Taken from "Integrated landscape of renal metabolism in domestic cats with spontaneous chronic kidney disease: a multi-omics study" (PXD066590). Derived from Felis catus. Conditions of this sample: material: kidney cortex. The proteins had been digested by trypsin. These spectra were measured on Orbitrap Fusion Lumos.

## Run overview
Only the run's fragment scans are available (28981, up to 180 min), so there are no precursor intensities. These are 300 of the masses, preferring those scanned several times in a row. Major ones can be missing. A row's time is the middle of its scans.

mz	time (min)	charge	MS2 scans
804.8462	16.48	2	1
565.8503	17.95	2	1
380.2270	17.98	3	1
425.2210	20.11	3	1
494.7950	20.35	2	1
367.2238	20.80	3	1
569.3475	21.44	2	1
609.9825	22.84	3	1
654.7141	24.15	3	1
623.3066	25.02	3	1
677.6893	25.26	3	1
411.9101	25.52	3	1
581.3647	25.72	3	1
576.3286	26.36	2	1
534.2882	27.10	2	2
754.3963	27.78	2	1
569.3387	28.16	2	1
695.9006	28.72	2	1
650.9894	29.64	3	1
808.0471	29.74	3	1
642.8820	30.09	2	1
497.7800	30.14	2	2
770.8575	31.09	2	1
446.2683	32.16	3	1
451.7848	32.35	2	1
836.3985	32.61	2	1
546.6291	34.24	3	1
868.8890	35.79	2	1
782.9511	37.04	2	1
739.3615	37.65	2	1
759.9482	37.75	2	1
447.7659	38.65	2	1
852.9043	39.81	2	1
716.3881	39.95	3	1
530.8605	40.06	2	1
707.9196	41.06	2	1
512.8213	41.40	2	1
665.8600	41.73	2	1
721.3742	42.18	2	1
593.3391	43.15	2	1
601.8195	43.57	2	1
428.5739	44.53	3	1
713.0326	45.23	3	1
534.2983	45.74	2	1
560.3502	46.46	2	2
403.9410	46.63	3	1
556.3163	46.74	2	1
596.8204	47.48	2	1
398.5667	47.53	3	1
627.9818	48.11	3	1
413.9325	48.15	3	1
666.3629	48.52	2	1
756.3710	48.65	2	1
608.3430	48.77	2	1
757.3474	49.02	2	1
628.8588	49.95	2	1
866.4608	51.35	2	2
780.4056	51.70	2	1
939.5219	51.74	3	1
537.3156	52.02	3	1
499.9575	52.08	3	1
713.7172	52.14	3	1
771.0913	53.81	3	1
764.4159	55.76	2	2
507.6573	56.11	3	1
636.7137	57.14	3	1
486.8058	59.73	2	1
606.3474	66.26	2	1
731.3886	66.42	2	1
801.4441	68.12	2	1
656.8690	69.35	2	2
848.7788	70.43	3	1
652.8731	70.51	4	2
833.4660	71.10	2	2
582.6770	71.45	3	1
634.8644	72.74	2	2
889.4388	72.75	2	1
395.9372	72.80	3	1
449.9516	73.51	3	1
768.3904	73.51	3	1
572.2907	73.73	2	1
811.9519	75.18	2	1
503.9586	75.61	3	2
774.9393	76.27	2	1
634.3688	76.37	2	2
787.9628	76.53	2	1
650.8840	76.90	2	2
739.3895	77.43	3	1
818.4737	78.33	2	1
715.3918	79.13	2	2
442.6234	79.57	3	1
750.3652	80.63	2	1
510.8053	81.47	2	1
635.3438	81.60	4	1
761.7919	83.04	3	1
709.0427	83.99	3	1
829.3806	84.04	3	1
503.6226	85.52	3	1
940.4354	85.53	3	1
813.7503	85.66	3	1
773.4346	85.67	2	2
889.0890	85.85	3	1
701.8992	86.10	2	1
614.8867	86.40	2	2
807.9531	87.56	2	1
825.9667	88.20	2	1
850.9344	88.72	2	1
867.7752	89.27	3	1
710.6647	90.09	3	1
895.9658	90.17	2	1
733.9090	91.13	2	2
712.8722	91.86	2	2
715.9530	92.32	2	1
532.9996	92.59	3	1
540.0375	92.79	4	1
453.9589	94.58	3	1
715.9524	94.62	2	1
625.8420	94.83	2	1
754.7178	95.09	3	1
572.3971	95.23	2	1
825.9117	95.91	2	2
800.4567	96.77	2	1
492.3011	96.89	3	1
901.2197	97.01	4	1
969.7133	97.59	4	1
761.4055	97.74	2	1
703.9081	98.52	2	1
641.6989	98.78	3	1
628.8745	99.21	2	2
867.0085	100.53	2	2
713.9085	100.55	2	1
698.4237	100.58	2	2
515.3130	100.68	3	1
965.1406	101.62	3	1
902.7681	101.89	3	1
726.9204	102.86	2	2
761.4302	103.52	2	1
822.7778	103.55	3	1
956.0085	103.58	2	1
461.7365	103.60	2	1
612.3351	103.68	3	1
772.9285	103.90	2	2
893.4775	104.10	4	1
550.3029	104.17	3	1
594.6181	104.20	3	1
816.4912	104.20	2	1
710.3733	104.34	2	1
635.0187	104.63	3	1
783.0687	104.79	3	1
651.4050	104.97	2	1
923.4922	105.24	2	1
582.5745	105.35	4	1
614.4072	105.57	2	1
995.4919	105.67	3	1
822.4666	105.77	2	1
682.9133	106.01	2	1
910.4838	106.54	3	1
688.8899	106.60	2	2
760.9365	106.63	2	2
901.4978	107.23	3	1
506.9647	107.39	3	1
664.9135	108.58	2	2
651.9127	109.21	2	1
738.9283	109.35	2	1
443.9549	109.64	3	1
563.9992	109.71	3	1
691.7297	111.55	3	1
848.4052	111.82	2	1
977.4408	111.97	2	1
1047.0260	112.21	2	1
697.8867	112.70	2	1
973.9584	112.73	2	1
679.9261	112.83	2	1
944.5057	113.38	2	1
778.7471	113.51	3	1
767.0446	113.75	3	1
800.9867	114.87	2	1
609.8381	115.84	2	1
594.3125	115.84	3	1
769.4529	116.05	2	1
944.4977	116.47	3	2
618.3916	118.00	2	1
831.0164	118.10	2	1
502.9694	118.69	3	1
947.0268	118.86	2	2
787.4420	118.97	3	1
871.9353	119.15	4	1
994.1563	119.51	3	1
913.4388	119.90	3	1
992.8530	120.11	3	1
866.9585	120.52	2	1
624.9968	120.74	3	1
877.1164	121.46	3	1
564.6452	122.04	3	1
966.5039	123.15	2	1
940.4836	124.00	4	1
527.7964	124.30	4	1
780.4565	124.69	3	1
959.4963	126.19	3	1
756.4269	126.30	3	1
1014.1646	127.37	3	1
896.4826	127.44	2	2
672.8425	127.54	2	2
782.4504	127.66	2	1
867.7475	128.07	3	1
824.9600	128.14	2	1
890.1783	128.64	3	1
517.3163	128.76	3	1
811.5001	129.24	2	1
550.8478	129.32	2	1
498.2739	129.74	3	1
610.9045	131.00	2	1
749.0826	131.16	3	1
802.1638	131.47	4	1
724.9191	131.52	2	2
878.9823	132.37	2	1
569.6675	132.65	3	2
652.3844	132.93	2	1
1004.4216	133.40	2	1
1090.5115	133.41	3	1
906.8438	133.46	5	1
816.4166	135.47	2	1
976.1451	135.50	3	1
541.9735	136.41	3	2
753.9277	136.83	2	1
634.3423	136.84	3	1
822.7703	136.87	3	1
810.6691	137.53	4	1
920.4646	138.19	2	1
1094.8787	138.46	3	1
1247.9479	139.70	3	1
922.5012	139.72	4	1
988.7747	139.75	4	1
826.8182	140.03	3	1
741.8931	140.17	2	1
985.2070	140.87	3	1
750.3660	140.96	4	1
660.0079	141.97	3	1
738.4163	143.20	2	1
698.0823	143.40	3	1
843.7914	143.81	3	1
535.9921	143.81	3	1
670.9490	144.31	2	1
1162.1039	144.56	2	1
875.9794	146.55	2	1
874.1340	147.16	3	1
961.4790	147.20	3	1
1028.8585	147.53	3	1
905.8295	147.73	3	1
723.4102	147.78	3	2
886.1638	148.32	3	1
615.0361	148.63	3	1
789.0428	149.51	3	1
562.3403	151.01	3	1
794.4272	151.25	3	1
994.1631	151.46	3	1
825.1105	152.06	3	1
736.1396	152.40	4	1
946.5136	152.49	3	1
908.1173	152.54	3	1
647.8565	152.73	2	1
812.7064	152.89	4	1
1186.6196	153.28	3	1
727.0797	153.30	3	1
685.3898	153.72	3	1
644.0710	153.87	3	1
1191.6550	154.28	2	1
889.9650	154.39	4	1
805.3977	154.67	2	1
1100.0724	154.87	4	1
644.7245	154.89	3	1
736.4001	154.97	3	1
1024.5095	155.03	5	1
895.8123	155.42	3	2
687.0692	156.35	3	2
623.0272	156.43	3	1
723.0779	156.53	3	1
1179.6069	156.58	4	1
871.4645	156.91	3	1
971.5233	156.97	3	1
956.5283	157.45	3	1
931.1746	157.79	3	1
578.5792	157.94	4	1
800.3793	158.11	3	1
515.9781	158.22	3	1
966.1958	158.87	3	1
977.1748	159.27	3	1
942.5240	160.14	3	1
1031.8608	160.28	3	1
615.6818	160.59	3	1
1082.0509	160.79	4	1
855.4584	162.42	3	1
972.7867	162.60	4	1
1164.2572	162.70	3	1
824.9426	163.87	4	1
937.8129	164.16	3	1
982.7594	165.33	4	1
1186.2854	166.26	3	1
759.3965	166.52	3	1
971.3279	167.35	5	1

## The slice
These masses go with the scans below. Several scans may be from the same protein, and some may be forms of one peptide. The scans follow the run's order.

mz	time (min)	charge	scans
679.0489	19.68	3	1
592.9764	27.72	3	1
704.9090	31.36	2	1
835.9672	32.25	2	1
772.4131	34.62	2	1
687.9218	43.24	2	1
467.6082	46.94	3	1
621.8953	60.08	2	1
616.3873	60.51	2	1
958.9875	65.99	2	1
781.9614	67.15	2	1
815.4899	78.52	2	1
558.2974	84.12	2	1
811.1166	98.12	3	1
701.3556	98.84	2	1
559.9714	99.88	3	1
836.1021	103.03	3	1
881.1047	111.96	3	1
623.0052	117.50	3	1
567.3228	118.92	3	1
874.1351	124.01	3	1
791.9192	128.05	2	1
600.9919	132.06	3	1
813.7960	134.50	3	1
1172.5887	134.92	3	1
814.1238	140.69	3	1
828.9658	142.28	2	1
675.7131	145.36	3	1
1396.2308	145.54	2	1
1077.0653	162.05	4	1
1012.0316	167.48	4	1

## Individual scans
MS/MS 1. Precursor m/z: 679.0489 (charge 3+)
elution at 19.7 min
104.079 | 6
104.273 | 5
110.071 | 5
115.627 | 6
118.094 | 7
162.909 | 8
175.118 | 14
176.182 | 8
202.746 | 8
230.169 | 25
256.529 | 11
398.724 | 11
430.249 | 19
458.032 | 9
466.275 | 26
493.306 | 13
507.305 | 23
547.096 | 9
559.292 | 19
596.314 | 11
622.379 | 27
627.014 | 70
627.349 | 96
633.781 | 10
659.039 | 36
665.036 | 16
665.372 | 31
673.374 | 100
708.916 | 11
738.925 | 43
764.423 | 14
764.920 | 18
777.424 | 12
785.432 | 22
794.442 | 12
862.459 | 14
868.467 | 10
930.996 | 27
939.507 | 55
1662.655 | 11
Call: (tmt)-AEEPK(tmt)PESSRPPPR (prob. 99%)
Source protein: Ubiquinone biosynthesis protein (COQ9, A0ABI7VW95)
Labelled peaks:
175.118	y1
230.169	whole tag
398.724	y7^2
430.249	b2
466.275	y4
507.305	b5^2
559.292	b3
622.379	y5
673.374	precursor-17^3
738.925	y11^2
785.432	b10^2
794.442	y12-18^2

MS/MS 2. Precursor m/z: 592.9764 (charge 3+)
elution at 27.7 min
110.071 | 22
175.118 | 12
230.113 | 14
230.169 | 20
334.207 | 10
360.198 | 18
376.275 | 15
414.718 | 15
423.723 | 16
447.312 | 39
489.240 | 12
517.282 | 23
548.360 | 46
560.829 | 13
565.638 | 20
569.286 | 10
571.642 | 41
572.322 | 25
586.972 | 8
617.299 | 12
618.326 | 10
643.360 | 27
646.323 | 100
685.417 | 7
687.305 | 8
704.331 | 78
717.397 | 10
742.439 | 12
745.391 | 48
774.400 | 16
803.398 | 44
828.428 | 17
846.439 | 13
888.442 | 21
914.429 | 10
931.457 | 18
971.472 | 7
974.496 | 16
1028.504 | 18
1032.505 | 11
Call: (tmt)-INDAMNM(ox)GHTAK(tmt) (prob. 99%)
Source protein: Ubiquinone biosynthesis protein (COQ9, A0ABI7VW95)
Labelled peaks:
110.071	imm(H)
230.169	whole tag
334.207	y4-18^2
376.275	y1
447.312	y2
548.360	y3
571.642	precursor-64^3
572.322	b3
586.972	precursor-18^3
643.360	b4
685.417	y4
742.439	y5
774.400	b5
888.442	b6
1028.504	b8-64

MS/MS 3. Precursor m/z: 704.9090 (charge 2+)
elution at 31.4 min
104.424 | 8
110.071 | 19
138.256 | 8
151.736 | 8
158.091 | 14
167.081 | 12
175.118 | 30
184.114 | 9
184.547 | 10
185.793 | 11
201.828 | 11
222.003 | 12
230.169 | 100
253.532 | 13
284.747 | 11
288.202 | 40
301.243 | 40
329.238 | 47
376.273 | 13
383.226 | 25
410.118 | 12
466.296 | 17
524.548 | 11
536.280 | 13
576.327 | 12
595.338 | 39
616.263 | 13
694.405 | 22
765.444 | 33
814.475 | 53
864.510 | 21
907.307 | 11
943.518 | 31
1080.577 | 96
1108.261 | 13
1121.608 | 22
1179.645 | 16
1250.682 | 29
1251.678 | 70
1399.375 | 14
Call: (tmt)-VHEVAVQELR (prob. 99%)
Source protein: Myosin heavy chain 14 (MYH14, A0ABI8A7B1)
Labelled peaks:
110.071	imm(H)
158.091	y1-17
175.118	y1
230.169	whole tag
288.202	y2
301.243	a1
329.238	b1
383.226	b5^2
466.296	b2
595.338	b3
694.405	b4
765.444	b5
814.475	y7
864.510	b6
943.518	y8
1080.577	y9
1121.608	b8

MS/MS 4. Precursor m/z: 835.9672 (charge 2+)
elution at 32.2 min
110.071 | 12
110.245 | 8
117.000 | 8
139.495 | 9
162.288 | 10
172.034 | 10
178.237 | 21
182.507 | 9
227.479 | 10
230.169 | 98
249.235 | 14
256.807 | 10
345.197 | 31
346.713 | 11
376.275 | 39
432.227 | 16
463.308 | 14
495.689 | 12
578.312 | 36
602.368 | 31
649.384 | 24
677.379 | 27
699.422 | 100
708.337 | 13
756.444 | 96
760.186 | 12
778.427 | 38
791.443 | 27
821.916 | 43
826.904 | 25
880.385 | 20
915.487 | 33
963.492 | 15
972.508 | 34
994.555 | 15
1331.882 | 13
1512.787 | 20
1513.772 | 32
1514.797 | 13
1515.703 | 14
Call: (tmt)-SFGGVTHGPPEK(tmt) (prob. 99%)
Source protein: Very long-chain specific acyl-CoA dehydrogenase, mitochondrial (ACADVL, A0ABI7XMS7)
Labelled peaks:
110.071	imm(H)
230.169	whole tag
376.275	y1
578.312	b4
602.368	y3
649.384	a5
677.379	b5
699.422	y4
756.444	y5
778.427	b6
915.487	b7
972.508	b8
994.555	y7

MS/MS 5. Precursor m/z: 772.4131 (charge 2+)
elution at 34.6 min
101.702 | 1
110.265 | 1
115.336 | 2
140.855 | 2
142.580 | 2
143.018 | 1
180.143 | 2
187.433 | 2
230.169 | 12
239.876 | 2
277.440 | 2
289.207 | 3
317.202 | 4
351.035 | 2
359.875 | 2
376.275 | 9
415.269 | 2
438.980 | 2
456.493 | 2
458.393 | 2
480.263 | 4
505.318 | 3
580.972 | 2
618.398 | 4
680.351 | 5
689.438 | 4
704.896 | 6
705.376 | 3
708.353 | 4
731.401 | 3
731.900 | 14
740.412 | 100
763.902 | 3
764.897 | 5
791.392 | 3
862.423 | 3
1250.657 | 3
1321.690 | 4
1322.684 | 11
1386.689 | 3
Call: (tmt)-SYNNM(ox)ALEK(tmt) (prob. 99%)
Source protein: Solute carrier family 5 member 12 (SLC5A12, A0ABI7XJU8)
Labelled peaks:
230.169	whole tag
289.207	a1
317.202	b1
376.275	y1
480.263	b2
505.318	y2
618.398	y3
680.351	a4
689.438	y4
708.353	b4
740.412	precursor-64^2
763.902	precursor-17^2
791.392	b5-64
862.423	b6-64

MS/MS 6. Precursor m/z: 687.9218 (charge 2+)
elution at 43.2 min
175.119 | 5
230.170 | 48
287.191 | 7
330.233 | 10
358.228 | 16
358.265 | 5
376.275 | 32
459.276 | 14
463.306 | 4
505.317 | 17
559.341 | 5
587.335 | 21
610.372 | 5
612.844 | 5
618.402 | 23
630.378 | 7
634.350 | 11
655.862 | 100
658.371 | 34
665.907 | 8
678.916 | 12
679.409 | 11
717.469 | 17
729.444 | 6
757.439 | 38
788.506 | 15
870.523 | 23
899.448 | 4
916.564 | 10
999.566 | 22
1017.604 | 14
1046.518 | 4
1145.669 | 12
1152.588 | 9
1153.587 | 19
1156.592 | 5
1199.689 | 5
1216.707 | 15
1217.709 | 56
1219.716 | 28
Call: (tmt)-GATQAVLEK(tmt) (prob. 99%)
Source protein: Very long-chain specific acyl-CoA dehydrogenase, mitochondrial (ACADVL, A0ABI7XMS7)
Labelled peaks:
230.170	whole tag
287.191	b1
330.233	a2
358.228	b2
358.265	y1-18
376.275	y1
459.276	b3
505.317	y2
559.341	a4
587.335	b4
618.402	y3
630.378	a5
658.371	b5
678.916	precursor-18^2
679.409	precursor-17^2
717.469	y4
729.444	a6
757.439	b6
788.506	y5
870.523	b7
916.564	y6
999.566	b8
1017.604	y7

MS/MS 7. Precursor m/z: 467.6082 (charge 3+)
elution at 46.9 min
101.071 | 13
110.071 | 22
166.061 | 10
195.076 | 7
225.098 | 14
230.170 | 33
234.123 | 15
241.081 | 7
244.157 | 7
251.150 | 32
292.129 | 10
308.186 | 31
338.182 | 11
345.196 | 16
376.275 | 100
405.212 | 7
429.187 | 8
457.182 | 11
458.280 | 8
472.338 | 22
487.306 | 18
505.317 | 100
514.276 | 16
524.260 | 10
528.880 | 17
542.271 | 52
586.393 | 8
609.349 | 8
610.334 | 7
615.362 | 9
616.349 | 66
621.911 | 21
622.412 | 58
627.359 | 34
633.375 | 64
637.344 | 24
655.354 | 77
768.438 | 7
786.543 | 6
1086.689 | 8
Call: IHSFGLIQEK(tmt) (prob. 99%)
Source protein: Very long-chain specific acyl-CoA dehydrogenase, mitochondrial (ACADVL, A0ABI7XMS7)
Labelled peaks:
101.071	imm(Q)
110.071	imm(H)
225.098	internal HS
230.170	whole tag
234.123	b4-18^2
244.157	y2-18^2
251.150	b2
292.129	internal SFG
308.186	y3-18^2
338.182	b3
376.275	y1
405.212	internal SFGL
429.187	internal HSFG
487.306	y2-18
505.317	y2
514.276	a5
524.260	b5-18
542.271	b5
615.362	y3-18
616.349	y3-17
627.359	a6
633.375	y3
637.344	b6-18
655.354	b6
768.438	b7

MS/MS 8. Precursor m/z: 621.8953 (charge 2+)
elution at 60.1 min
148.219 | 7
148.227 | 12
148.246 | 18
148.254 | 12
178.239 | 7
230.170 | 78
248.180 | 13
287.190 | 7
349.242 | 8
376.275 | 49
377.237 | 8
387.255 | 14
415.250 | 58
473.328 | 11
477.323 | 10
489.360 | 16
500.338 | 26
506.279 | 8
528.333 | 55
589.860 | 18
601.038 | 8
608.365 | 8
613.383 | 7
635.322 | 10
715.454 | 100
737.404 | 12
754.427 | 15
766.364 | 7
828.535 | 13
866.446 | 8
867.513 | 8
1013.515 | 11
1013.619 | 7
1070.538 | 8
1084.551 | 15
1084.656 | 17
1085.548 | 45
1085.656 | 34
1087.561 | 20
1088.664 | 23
Call: (tmt)-GQIPEIK(tmt) (prob. 98%)
Source protein: Prefoldin subunit 3 (VBP1, A0ABI7VUC2)
Labelled peaks:
230.170	whole tag
287.190	b1
376.275	y1
387.255	a2
415.250	b2
489.360	y2
500.338	a3
528.333	b3
608.365	b4-17
613.383	precursor-17^2
715.454	y4
737.404	b5-17
754.427	b5
828.535	y5
867.513	b6

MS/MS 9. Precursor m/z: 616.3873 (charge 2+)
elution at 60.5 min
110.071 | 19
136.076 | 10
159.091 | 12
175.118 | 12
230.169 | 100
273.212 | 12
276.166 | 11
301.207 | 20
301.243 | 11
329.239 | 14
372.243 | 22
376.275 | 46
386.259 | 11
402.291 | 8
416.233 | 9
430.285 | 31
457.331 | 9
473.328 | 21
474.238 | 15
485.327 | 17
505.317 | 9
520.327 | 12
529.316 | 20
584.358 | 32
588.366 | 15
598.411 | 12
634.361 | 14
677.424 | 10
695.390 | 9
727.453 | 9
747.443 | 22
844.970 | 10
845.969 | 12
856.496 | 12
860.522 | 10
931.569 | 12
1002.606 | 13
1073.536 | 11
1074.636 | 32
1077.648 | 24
Call: (tmt)-AAILEEK(tmt) (prob. 99%)
Source protein: Myosin heavy chain 14 (MYH14, A0ABI8A7B1)
Labelled peaks:
230.169	whole tag
273.212	a1
301.207	b1
372.243	b2
376.275	y1
457.331	a3
485.327	b3
505.317	y2
598.411	b4
634.361	y3
727.453	b5
747.443	y4
856.496	b6
860.522	y5
931.569	y6

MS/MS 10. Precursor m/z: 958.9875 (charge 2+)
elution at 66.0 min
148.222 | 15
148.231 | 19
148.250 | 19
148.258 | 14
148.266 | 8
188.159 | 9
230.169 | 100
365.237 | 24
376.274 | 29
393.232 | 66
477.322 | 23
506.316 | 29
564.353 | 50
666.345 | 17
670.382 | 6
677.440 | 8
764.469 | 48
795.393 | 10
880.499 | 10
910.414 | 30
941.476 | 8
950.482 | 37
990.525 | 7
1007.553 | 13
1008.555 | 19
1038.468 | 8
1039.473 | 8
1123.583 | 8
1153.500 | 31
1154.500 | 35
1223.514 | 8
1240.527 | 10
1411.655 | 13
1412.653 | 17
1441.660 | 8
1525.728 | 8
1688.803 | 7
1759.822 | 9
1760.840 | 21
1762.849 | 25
Call: unknown

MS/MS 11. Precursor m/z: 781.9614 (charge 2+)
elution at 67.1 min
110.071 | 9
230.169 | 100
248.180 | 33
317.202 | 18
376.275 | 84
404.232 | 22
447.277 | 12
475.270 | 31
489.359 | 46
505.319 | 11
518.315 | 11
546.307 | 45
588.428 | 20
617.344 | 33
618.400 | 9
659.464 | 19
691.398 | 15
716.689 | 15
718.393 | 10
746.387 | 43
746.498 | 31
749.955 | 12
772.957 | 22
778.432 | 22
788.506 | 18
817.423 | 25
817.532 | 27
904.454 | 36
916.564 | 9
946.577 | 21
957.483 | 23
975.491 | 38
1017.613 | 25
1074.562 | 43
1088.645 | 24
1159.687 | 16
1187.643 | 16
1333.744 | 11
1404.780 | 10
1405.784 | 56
Call: (tmt)-SSAAAEASAVLK(tmt) (prob. 99%)
Source protein: alanine transaminase (GPT2, A0ABI7W8L2)
Labelled peaks:
230.169	whole tag
317.202	b1
376.275	y1
404.232	b2
447.277	a3
475.270	b3
489.359	y2
518.315	a4
546.307	b4
588.428	y3
617.344	b5
659.464	y4
718.393	a6
746.387	b6
746.498	y5
772.957	precursor-18^2
817.423	b7
817.532	y6
904.454	b8
946.577	y7
957.483	b9-18
975.491	b9
1017.613	y8
1074.562	b10
1088.645	y9
1159.687	y10
1187.643	b11

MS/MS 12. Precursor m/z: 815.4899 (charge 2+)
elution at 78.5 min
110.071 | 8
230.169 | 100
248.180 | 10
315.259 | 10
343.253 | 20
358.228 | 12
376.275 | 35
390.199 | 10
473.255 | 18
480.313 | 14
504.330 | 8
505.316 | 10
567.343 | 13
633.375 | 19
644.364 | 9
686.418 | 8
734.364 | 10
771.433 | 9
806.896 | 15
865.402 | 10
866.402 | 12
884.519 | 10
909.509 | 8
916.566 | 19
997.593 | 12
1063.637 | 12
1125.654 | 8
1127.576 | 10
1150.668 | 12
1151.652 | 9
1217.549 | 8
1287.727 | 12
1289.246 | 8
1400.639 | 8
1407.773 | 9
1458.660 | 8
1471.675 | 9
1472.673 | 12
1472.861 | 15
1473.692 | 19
Relative to scan 7, the neutral mass is about 229.16 Da heavier. Shared peaks include that scan's y1, y2 and y3. Moved by the same mass: that scan's b2 to 480.313, b3 to 567.343, b5 to 771.433, b6 to 884.519, b7 to 997.593.
Call: (tmt)-IHSFGLIQEK(tmt) (prob. 99%)
Source protein: Very long-chain specific acyl-CoA dehydrogenase, mitochondrial (ACADVL, A0ABI7XMS7)
Labelled peaks:
110.071	imm(H)
230.169	whole tag
315.259	a1
343.253	b1
376.275	y1
480.313	b2
505.316	y2
567.343	b3
633.375	y3
644.364	y9^2
771.433	b5
884.519	b6
916.566	y6
997.593	b7
1063.637	y7
1125.654	b8
1150.668	y8
1287.727	y9

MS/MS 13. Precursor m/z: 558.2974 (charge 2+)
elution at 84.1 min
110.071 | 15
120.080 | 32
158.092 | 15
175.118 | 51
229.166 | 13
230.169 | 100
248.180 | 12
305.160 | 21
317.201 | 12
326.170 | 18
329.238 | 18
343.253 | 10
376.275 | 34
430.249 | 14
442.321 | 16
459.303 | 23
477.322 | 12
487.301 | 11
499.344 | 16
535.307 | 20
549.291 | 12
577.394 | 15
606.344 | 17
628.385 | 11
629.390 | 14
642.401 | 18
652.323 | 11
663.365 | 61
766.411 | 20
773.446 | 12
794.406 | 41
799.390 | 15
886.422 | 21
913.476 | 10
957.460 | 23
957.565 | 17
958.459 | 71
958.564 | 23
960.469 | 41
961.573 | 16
Call: (tmt)-SFAAGMFR (prob. 99%)
Source protein: Very long-chain specific acyl-CoA dehydrogenase, mitochondrial (ACADVL, A0ABI7XMS7)
Labelled peaks:
120.080	imm(F)
158.092	y1-17
175.118	y1
230.169	whole tag
305.160	y2-17
317.201	b1
535.307	b3
549.291	precursor-18^2
606.344	b4
652.323	y6
663.365	b5
766.411	a6
794.406	b6
799.390	y7

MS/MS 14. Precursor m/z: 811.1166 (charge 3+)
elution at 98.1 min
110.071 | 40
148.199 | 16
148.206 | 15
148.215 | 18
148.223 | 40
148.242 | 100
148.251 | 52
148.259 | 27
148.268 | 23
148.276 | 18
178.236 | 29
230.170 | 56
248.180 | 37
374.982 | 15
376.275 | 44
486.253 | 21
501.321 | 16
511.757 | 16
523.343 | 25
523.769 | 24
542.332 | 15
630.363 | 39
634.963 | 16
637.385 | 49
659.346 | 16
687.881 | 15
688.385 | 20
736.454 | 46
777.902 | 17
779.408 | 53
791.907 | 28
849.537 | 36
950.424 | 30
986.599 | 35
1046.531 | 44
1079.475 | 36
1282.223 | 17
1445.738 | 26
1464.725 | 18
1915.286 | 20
Call: (tmt)-GVSSQETAGIGASAHLVNFK(tmt) (prob. 90%)
Source protein: Nicotinamide phosphoribosyltransferase (NAMPT, A0ABI7XB65)
Labelled peaks:
110.071	imm(H)
230.170	whole tag
376.275	y1
523.343	y2
637.385	y3
688.385	b5
736.454	y4
791.907	b15^2
849.537	y5
986.599	y6
1046.531	b9
1445.738	b14

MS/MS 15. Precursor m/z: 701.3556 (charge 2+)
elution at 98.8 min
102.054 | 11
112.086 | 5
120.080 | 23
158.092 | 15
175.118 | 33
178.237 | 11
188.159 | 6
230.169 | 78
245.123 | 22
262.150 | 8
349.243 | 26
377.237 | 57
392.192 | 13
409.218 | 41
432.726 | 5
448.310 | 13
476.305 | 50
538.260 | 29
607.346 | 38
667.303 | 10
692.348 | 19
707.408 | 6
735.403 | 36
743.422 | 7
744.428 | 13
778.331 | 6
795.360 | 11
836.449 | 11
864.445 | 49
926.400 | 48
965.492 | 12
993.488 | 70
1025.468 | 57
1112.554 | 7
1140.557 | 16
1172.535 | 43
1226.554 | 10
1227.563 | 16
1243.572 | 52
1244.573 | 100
Call: (tmt)-FVMQEEFSR (prob. 99%)
Source protein: Protein disulfide-isomerase (PDIA3, A0ABI8ACP4)
Labelled peaks:
102.054	imm(E)
112.086	imm(R-17)
120.080	imm(F)
158.092	y1-17
175.118	y1
230.169	whole tag
245.123	y2-17
262.150	y2
349.243	a1
377.237	b1
392.192	y3-17
409.218	y3
448.310	a2
476.305	b2
538.260	y4
607.346	b3
667.303	y5
692.348	precursor-18^2
707.408	a4
735.403	b4
778.331	y6-17
795.360	y6
836.449	a5
864.445	b5
926.400	y7
965.492	a6
993.488	b6
1025.468	y8
1112.554	a7
1140.557	b7

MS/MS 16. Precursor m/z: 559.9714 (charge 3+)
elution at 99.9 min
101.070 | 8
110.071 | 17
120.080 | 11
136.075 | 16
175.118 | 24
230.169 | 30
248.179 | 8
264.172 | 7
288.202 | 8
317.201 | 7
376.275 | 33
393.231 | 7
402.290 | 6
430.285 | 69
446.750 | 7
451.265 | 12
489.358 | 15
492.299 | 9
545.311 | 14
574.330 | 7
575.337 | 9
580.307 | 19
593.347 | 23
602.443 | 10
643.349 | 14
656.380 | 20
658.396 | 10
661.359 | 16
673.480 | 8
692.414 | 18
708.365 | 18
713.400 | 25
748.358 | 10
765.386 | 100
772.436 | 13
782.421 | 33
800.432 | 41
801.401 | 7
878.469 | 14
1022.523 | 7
Call: (tmt)-SLPEGSLGQEYLR (prob. 99%)
Source protein: Ubiquinone biosynthesis protein COQ4 homolog, mitochondrial (COQ4, A0ABI7YQB4)
Labelled peaks:
101.070	imm(Q)
136.075	imm(Y)
175.118	y1
230.169	whole tag
288.202	y2
317.201	b1
402.290	a2
430.285	b2
451.265	y3
580.307	y4
656.380	b4
708.365	y5
713.400	b5
748.358	y6-17
765.386	y6
772.436	a6
782.421	b6-18
800.432	b6
878.469	y7
1022.523	y9
Probable second peptide in the scan: (tmt)-LDSLQDTGIDHHALLK(tmt), 4+, precursor 559.32. Ions: y1 376.275, y2 489.358, b3 545.311, y3 602.443, b4 658.396, y4 673.480

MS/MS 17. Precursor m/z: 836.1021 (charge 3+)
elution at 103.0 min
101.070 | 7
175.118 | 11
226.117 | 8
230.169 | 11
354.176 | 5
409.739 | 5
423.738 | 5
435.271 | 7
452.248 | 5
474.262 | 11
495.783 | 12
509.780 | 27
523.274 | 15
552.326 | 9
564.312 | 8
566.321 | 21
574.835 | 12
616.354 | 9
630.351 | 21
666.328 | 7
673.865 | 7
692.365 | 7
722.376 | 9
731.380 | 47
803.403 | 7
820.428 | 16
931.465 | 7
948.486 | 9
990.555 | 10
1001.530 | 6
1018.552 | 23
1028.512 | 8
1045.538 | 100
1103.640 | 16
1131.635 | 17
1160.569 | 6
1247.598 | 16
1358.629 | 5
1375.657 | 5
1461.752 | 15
Call: (tmt)-VRETMTALQSDPQQQELFR (prob. 99%)
Source protein: Very long-chain specific acyl-CoA dehydrogenase, mitochondrial (ACADVL, A0ABI7XMS7)
Labelled peaks:
101.070	imm(Q)
175.118	y1
226.117	internal PQ
230.169	whole tag
354.176	internal PQQ
423.738	b5^2
435.271	y3
474.262	b6^2
509.780	b7^2
523.274	y8^2
564.312	y4
566.321	b8^2
630.351	b9^2
673.865	b10^2
692.365	y5
722.376	b11-18^2
731.380	b11^2
803.403	y6-17
820.428	y6
931.465	y7-17
948.486	y7
990.555	a7
1001.530	b7-17
1018.552	b7
1028.512	y8-17
1045.538	y8
1103.640	a8
1131.635	b8
1160.569	y9
1247.598	y10
1358.629	y11-17
1375.657	y11
1461.752	b11

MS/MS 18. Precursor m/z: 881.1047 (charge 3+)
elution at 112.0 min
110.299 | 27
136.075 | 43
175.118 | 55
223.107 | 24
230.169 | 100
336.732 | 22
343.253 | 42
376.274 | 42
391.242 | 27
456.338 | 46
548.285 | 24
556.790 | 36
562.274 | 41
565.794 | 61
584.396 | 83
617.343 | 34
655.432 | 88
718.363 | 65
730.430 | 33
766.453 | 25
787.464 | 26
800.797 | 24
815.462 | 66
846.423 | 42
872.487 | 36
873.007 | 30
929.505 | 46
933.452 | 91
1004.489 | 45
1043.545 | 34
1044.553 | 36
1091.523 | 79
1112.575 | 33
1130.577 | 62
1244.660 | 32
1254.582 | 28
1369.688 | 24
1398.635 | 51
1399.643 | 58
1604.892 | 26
Call: (tmt)-LLQAC(cam)GGNSLGSYSASQGVNC(cam)IR (prob. 99%)
Source protein: alanine transaminase (GPT2, A0ABI7W8L2)
Labelled peaks:
136.075	imm(Y)
175.118	y1
230.169	whole tag
343.253	b1
456.338	b2
562.274	y4
584.396	b3
655.432	b4
718.363	y6
787.464	a5
815.462	b5
846.423	y7
872.487	b6
929.505	b7
933.452	y8
1004.489	y9
1043.545	b8
1044.553	b8 isotope
1091.523	y10
1112.575	b9-18
1130.577	b9
1254.582	y11
1398.635	y13
1399.643	y13 isotope

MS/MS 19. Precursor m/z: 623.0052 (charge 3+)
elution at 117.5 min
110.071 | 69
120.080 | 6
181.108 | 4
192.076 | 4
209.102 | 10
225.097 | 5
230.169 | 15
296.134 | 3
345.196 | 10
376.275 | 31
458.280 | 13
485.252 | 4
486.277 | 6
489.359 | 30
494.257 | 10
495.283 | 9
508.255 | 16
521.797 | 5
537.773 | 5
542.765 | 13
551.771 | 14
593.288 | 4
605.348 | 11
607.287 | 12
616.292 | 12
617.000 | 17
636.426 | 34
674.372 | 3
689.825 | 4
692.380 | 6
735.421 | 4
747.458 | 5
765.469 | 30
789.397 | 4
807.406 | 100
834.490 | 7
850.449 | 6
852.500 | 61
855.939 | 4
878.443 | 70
Call: (tmt)-DLFSDAHSEFLK(tmt) (prob. 99%)
Source protein: Protein disulfide-isomerase (PDIA3, A0ABI8ACP4)
Labelled peaks:
110.071	imm(H)
120.080	imm(F)
181.108	internal AH-28
209.102	internal AH
225.097	internal HS
230.169	whole tag
296.134	internal AHS
345.196	b1
376.275	y1
458.280	b2
486.277	y6-18^2
489.359	y2
495.283	y6^2
508.255	b7^2
521.797	y7-18^2
542.765	b8-18^2
551.771	b8^2
605.348	b3
607.287	b9-18^2
616.292	b9^2
617.000	precursor-18^3
636.426	y3
674.372	b4-18
689.825	b10^2
692.380	b4
747.458	y4-18
765.469	y4
789.397	b5-18
807.406	b5
834.490	y5-18
850.449	a6
852.500	y5
878.443	b6

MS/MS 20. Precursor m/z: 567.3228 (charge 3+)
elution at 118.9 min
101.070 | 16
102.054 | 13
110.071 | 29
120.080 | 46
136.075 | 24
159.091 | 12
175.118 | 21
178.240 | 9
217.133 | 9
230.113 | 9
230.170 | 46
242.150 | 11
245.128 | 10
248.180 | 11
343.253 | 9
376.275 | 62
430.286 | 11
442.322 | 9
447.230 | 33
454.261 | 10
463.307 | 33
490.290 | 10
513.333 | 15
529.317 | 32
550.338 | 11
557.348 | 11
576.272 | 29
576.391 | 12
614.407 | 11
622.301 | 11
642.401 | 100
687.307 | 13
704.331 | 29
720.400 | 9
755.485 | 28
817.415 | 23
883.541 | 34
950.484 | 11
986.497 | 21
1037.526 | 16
Call: (tmt)-ELGLLQLQEGASGR (prob. 98%)
Source protein: Tetratricopeptide repeat protein 39B (TTC39B, A0ABI7XN00)
Labelled peaks:
101.070	imm(Q)
102.054	imm(E)
175.118	y1
230.170	whole tag
447.230	y5
529.317	b3
576.272	y6
614.407	a4
642.401	b4
687.307	y7-17
704.331	y7
755.485	b5
817.415	y8
883.541	b6

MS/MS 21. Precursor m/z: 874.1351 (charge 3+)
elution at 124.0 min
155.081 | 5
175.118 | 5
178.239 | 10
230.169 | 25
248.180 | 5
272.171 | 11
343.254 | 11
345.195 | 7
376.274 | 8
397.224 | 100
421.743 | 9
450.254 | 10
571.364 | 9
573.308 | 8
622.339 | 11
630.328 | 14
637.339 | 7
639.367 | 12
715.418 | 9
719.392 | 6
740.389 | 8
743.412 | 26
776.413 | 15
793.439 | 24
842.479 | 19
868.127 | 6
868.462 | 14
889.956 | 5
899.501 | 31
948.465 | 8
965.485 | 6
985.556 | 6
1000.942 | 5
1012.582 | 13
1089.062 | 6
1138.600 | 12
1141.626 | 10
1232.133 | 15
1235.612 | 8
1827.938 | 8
Call: (tmt)-DVEGIVGLEQVSSLGDGPPGGPRR (prob. 99%)
Source protein: Myosin heavy chain 14 (MYH14, A0ABI8A7B1)
Labelled peaks:
155.081	internal GP
175.118	y1
230.169	whole tag
345.195	b1
397.224	y8^2
573.308	b3
622.339	y6-17
630.328	b4
639.367	y6
715.418	a5
719.392	y7-17
740.389	y15^2
743.412	b5
776.413	y8-17
793.439	y8
842.479	b6
868.127	precursor-18^3
868.462	precursor-17^3
889.956	y18^2
899.501	b7
948.465	y10-17
965.485	y10
1012.582	b8
1089.062	y22^2
1138.600	y23^2
1141.626	b9
1235.612	y13-17
1827.938	b16

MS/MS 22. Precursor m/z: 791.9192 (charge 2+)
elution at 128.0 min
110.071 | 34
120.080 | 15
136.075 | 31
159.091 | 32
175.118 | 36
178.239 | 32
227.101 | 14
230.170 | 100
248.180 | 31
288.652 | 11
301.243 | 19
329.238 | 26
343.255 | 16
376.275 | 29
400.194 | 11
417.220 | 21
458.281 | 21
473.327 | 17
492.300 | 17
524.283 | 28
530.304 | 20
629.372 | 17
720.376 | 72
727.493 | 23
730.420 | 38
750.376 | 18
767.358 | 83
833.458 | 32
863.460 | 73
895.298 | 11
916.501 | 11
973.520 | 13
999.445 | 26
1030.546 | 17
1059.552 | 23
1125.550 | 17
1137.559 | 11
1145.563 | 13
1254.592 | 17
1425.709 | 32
Call: (tmt)-VEFDLPEYSVR (prob. 99%)
Source protein: Sorting nexin-30 (SNX30, A0ABI7WYI6)
Labelled peaks:
120.080	imm(F)
136.075	imm(Y)
175.118	y1
230.170	whole tag
301.243	a1
329.238	b1
458.281	b2
524.283	y4
720.376	b4
750.376	y6
833.458	b5
863.460	y7
1059.552	b7
1125.550	y9
1254.592	y10

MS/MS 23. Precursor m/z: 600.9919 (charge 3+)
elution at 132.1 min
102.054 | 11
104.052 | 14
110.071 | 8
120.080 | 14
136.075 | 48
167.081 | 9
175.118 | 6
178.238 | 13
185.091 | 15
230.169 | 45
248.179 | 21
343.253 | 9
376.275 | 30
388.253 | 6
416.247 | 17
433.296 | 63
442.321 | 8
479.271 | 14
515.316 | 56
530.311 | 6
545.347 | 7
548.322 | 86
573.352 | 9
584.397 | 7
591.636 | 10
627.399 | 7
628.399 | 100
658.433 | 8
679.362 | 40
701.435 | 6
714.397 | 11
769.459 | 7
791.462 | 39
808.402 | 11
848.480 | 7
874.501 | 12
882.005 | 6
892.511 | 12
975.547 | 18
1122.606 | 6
Call: (tmt)-WVIYTTEMN(deam)GK(tmt) (prob. 99%)
Source protein: NADH dehydrogenase [ubiquinone] 1 alpha subcomplex subunit 12 (NDUFA12, A0ABI7ZTX5)
Labelled peaks:
102.054	imm(E)
104.052	imm(M)
136.075	imm(Y)
230.169	whole tag
376.275	y1
388.253	a1
416.247	b1
433.296	y2
515.316	b2
530.311	y3-18
548.322	y3
628.399	b3
679.362	y4
791.462	b4
808.402	y5
874.501	b5-18
892.511	b5
975.547	b6-18
1122.606	b7

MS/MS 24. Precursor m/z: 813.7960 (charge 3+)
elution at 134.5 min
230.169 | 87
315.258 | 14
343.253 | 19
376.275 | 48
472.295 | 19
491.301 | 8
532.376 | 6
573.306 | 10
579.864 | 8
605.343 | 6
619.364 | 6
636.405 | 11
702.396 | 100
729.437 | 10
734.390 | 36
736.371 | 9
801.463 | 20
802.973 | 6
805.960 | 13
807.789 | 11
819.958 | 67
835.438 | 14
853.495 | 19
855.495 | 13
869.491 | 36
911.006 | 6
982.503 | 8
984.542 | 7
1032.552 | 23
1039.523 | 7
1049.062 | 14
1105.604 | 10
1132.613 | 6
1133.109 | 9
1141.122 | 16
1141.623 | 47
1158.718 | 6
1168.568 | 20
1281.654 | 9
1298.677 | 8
Call: (tmt)-IEFDTFGELK(tmt)VPNDK(tmt) (prob. 99%)
Source protein: Fumarate hydratase, mitochondrial (FH, A0ABI7WHS5)
Labelled peaks:
230.169	whole tag
315.258	a1
343.253	b1
376.275	y1
472.295	b2
491.301	y2
579.864	y6^2
605.343	y3
619.364	b3
636.405	y7^2
702.396	y4
729.437	y9^2
734.390	b4
801.463	y5
802.973	y10^2
807.789	precursor-18^3
819.958	b10^2
835.438	b5
853.495	y11^2
869.491	b11^2
911.006	y12^2
982.503	b6
984.542	y13^2
1032.552	b14^2
1039.523	b7
1049.062	y14^2
1158.718	y6
1168.568	b8
1281.654	b9

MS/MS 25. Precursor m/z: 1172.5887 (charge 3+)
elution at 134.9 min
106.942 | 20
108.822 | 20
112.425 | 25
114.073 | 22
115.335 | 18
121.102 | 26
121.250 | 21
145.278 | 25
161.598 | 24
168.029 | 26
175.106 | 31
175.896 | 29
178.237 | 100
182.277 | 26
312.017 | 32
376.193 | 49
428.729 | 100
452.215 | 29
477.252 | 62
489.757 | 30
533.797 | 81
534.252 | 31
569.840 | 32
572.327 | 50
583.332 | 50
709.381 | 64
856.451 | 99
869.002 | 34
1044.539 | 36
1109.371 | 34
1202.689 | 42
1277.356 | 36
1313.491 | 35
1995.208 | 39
Call: (tmt)-LNDHFPLVVWQTGSGTQTNM(ox)NVNEVISNR (prob. 90%)
Source protein: Fumarate hydratase, mitochondrial (FH, A0ABI7WHS5)
Labelled peaks:
376.193	y3
428.729	b5^2
477.252	b6^2
533.797	b7^2
572.327	b3
583.332	b8^2
709.381	b4
856.451	b5
1044.539	y9

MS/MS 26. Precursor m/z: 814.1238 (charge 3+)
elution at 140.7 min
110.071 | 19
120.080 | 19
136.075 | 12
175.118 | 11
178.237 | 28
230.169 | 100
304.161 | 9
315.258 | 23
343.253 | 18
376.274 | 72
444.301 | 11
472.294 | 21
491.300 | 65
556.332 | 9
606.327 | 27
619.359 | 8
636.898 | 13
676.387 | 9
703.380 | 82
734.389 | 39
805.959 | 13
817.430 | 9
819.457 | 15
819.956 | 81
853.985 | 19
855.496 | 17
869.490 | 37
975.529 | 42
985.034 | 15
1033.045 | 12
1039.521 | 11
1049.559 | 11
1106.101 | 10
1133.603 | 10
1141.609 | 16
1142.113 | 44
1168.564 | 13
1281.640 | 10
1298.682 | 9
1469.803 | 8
Relative to scan 24, this peptide measures about 0.98 Da heavier. Recurring here: scan 24's b4, b7, b8, b9, b10^2, b11^2, y1 and y2. Shifted by that mass, divided by the ion's charge: scan 24's b14^2 to 1033.045, y3 to 606.327, y4 to 703.380, y7^2 to 636.898, y11^2 to 853.985.
Call: (tmt)-IEFDTFGELK(tmt)VPN(deam)DK(tmt) (prob. 99%)
Source protein: Fumarate hydratase, mitochondrial (FH, A0ABI7WHS5)
Labelled peaks:
120.080	imm(F)
230.169	whole tag
315.258	a1
343.253	b1
376.274	y1
444.301	a2
472.294	b2
491.300	y2
606.327	y3
619.359	b3
636.898	y7^2
703.380	y4
734.389	b4
817.430	b5-18
819.956	b10^2
853.985	y11^2
869.490	b11^2
975.529	b13^2
985.034	y13^2
1033.045	b14^2
1039.521	b7
1049.559	y14^2
1168.564	b8
1281.640	b9

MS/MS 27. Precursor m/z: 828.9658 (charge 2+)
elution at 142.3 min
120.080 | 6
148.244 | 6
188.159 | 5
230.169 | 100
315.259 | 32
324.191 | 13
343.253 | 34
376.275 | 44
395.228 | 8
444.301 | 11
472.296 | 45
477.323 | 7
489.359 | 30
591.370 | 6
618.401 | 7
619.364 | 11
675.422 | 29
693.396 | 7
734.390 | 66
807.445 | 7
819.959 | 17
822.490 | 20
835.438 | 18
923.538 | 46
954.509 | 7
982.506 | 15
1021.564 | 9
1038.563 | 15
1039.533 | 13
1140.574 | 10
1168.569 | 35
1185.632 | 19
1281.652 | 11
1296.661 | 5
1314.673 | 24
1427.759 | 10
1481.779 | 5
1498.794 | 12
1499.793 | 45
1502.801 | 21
Compared with scan 24, the neutral mass is about 782.45 Da lighter. Shared peaks include that scan's b3, b4, b5, b6, b7, b8, b9 and y1.
Call: (tmt)-IEFDTFGELK(tmt) (prob. 99%)
Source protein: Fumarate hydratase, mitochondrial (FH, A0ABI7WHS5)
Labelled peaks:
120.080	imm(F)
230.169	whole tag
315.259	a1
343.253	b1
376.275	y1
444.301	a2
472.296	b2
489.359	y2
591.370	a3
618.401	y3
619.364	b3
675.422	y4
734.390	b4
807.445	a5
819.959	precursor-18^2
822.490	y5
835.438	b5
923.538	y6
954.509	a6
982.506	b6
1038.563	y7
1039.533	b7
1140.574	a8
1168.569	b8
1185.632	y8
1281.652	b9
1296.661	y9-18
1314.673	y9

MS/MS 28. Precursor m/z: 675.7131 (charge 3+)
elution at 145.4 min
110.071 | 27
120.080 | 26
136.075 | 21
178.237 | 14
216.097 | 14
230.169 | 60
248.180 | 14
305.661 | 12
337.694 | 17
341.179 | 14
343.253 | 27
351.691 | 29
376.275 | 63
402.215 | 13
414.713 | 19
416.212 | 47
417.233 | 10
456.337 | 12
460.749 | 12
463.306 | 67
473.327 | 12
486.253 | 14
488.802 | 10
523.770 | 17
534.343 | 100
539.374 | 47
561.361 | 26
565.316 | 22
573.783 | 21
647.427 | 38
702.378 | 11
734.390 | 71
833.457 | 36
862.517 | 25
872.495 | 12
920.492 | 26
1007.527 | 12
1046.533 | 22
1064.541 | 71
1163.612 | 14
Call: (tmt)-IFEDVSSGVSQLASK(tmt) (prob. 99%)
Source protein: Arf-GAP domain-containing protein (ARFGAP1, A0ABI7WFX5)
Labelled peaks:
120.080	imm(F)
216.097	internal SQ
230.169	whole tag
343.253	b1
376.275	y1
463.306	y2
534.343	y3
647.427	y4
734.390	b4
833.457	b5
862.517	y6
920.492	b6
1007.527	b7
1046.533	b8-18
1064.541	b8
1163.612	b9

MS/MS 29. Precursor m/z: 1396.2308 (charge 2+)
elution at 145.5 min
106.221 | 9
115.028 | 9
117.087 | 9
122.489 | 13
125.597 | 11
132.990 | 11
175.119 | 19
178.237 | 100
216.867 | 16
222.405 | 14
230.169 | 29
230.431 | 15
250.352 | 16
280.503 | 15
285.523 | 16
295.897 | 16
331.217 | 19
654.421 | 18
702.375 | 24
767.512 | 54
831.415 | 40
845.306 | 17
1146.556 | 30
Call: (tmt)-TFSHELSDFGLESTAGDIPVVAIR via the M+1 peak (prob. 90%)
Source protein: Protein disulfide-isomerase (PDIA3, A0ABI8ACP4)
Labelled peaks:
175.119	y1
230.169	whole tag
331.217	b1
654.421	y6
702.375	b4
767.512	y7
831.415	b5
1146.556	b8

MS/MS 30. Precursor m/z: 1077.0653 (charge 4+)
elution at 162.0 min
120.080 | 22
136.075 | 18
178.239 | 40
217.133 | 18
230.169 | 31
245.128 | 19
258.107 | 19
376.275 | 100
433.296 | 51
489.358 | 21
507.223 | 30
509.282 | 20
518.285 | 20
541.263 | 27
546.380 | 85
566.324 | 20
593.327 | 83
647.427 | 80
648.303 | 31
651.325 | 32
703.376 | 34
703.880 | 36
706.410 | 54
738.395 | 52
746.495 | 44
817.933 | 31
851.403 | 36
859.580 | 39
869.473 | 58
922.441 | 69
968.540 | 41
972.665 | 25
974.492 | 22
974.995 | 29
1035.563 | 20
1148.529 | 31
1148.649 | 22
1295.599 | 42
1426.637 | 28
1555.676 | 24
Call: (tmt)-HLEEPLSLQELDTSSGVLLPFFDPDTNIVYLC(cam)GK(tmt) (prob. 90%)
Source protein: Coronin (CORO1A, A0ABI7ZW80)
Labelled peaks:
120.080	imm(F)
136.075	imm(Y)
217.133	internal PF-28
230.169	whole tag
245.128	internal PF
258.107	internal QE
376.275	y1
433.296	y2
507.223	internal PFFD
509.282	b7-18^2
518.285	b7^2
541.263	internal PDTNI
593.327	y3
703.376	b10^2
703.880	b10^2 isotope
706.410	y4
738.395	b4
869.473	y5
968.540	y6
974.492	b16-18^2
974.995	b16-18^2 isotope
1035.563	b7
1148.649	b8

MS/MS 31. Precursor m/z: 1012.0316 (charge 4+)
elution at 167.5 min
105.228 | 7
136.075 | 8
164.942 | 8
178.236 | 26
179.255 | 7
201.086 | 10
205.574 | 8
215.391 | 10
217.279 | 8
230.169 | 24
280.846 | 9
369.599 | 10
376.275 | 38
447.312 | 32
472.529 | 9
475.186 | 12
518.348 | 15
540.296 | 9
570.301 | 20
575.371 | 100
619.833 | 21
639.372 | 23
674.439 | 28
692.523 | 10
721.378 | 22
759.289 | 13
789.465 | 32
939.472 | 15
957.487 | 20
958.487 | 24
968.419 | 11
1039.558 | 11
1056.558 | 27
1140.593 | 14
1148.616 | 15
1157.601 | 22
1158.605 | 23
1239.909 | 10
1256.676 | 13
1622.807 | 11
Call: (tmt)-YFVSSGSVTVNADSSVQLLAEEAVTLDMLDVGAAK(tmt) (prob. 90%)
Source protein: ATP synthase F(1) complex subunit delta, mitochondrial (ATP5F1D, A0ABI7ZYB1)
Labelled peaks:
136.075	imm(Y)
201.086	internal AE
230.169	whole tag
376.275	y1
447.312	y2
475.186	internal DMLD
518.348	y3
540.296	b2
575.371	y4
639.372	b3
674.439	y5
789.465	y6
939.472	b7-18
957.487	b7
958.487	b7 isotope
1056.558	b8
1148.616	y9
1157.601	b9
1158.605	b9 isotope
1256.676	b10

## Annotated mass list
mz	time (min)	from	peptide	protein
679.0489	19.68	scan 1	(tmt)-AEEPK(tmt)PESSRPPPR	COQ9
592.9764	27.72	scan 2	(tmt)-INDAMNM(ox)GHTAK(tmt)	COQ9
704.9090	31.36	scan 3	(tmt)-VHEVAVQELR	MYH14
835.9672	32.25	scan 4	(tmt)-SFGGVTHGPPEK(tmt)	ACADVL
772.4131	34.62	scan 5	(tmt)-SYNNM(ox)ALEK(tmt)	SLC5A12
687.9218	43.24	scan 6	(tmt)-GATQAVLEK(tmt)	ACADVL
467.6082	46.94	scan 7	IHSFGLIQEK(tmt)	ACADVL
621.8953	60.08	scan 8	(tmt)-GQIPEIK(tmt)	VBP1
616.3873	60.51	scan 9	(tmt)-AAILEEK(tmt)	MYH14
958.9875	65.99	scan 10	no label	-
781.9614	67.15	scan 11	(tmt)-SSAAAEASAVLK(tmt)	GPT2
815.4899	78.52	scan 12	(tmt)-IHSFGLIQEK(tmt)	ACADVL
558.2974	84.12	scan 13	(tmt)-SFAAGMFR	ACADVL
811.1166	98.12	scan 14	(tmt)-GVSSQETAGIGASAHLVNFK(tmt)	NAMPT
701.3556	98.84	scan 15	(tmt)-FVMQEEFSR	PDIA3
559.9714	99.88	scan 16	(tmt)-SLPEGSLGQEYLR	COQ4
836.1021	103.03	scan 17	(tmt)-VRETMTALQSDPQQQELFR	ACADVL
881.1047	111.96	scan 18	(tmt)-LLQAC(cam)GGNSLGSYSASQGVNC(cam)IR	GPT2
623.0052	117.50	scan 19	(tmt)-DLFSDAHSEFLK(tmt)	PDIA3
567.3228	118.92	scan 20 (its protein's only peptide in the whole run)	(tmt)-ELGLLQLQEGASGR	TTC39B (rests on one peptide)
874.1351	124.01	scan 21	(tmt)-DVEGIVGLEQVSSLGDGPPGGPRR	MYH14
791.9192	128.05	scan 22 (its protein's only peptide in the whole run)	(tmt)-VEFDLPEYSVR	SNX30 (rests on one peptide)
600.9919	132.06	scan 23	(tmt)-WVIYTTEMN(deam)GK(tmt)	NDUFA12
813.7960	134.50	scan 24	(tmt)-IEFDTFGELK(tmt)VPNDK(tmt)	Fumarate hydratase, mitochondrial (A0ABI7WHS5)
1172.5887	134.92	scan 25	(tmt)-LNDHFPLVVWQTGSGTQTNM(ox)NVNEVISNR	Fumarate hydratase, mitochondrial (A0ABI7WHS5)
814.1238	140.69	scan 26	(tmt)-IEFDTFGELK(tmt)VPN(deam)DK(tmt)	Fumarate hydratase, mitochondrial (A0ABI7WHS5)
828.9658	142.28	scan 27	(tmt)-IEFDTFGELK(tmt)	Fumarate hydratase, mitochondrial (A0ABI7WHS5)
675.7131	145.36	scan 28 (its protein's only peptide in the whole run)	(tmt)-IFEDVSSGVSQLASK(tmt)	ARFGAP1 (rests on one peptide)
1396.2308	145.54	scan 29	(tmt)-TFSHELSDFGLESTAGDIPVVAIR via the M+1 peak	PDIA3
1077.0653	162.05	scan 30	(tmt)-HLEEPLSLQELDTSSGVLLPFFDPDTNIVYLC(cam)GK(tmt)	CORO1A
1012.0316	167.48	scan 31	(tmt)-YFVSSGSVTVNADSSVQLLAEEAVTLDMLDVGAAK(tmt)	ATP5F1D

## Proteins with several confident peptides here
- Scans 1 and 2: 2 peptides of Ubiquinone biosynthesis protein (COQ9, A0ABI7VW95). These scans cover residues 202-215 and 411-422 of its 452 residues.
- Scans 3, 9 and 21: 3 peptides of Myosin heavy chain 14 (MYH14, A0ABI8A7B1). These scans cover residues 592-615, 1157-1166 and 1693-1699 of its 1949 residues.
- Scans 4, 6, 7, 12, 13 and 17: 5 peptides of Very long-chain specific acyl-CoA dehydrogenase, mitochondrial (ACADVL, A0ABI7XMS7). These scans cover residues 43-51, 72-79, 287-298, 373-382 and 614-632 of its 655 residues.
- Scans 11 and 18: 2 peptides of alanine transaminase (GPT2, A0ABI7W8L2). These scans cover residues 182-193 and 295-317 of its 724 residues.
- Scans 15, 19 and 29: 3 peptides of Protein disulfide-isomerase (PDIA3, A0ABI8ACP4). These scans cover residues 162-173, 306-329 and 336-344 of its 505 residues.
- Scans 24, 25, 26 and 27: 3 peptides of Fumarate hydratase, mitochondrial (FH, A0ABI7WHS5). These scans cover residues 74-88 and 154-182 of its 532 residues.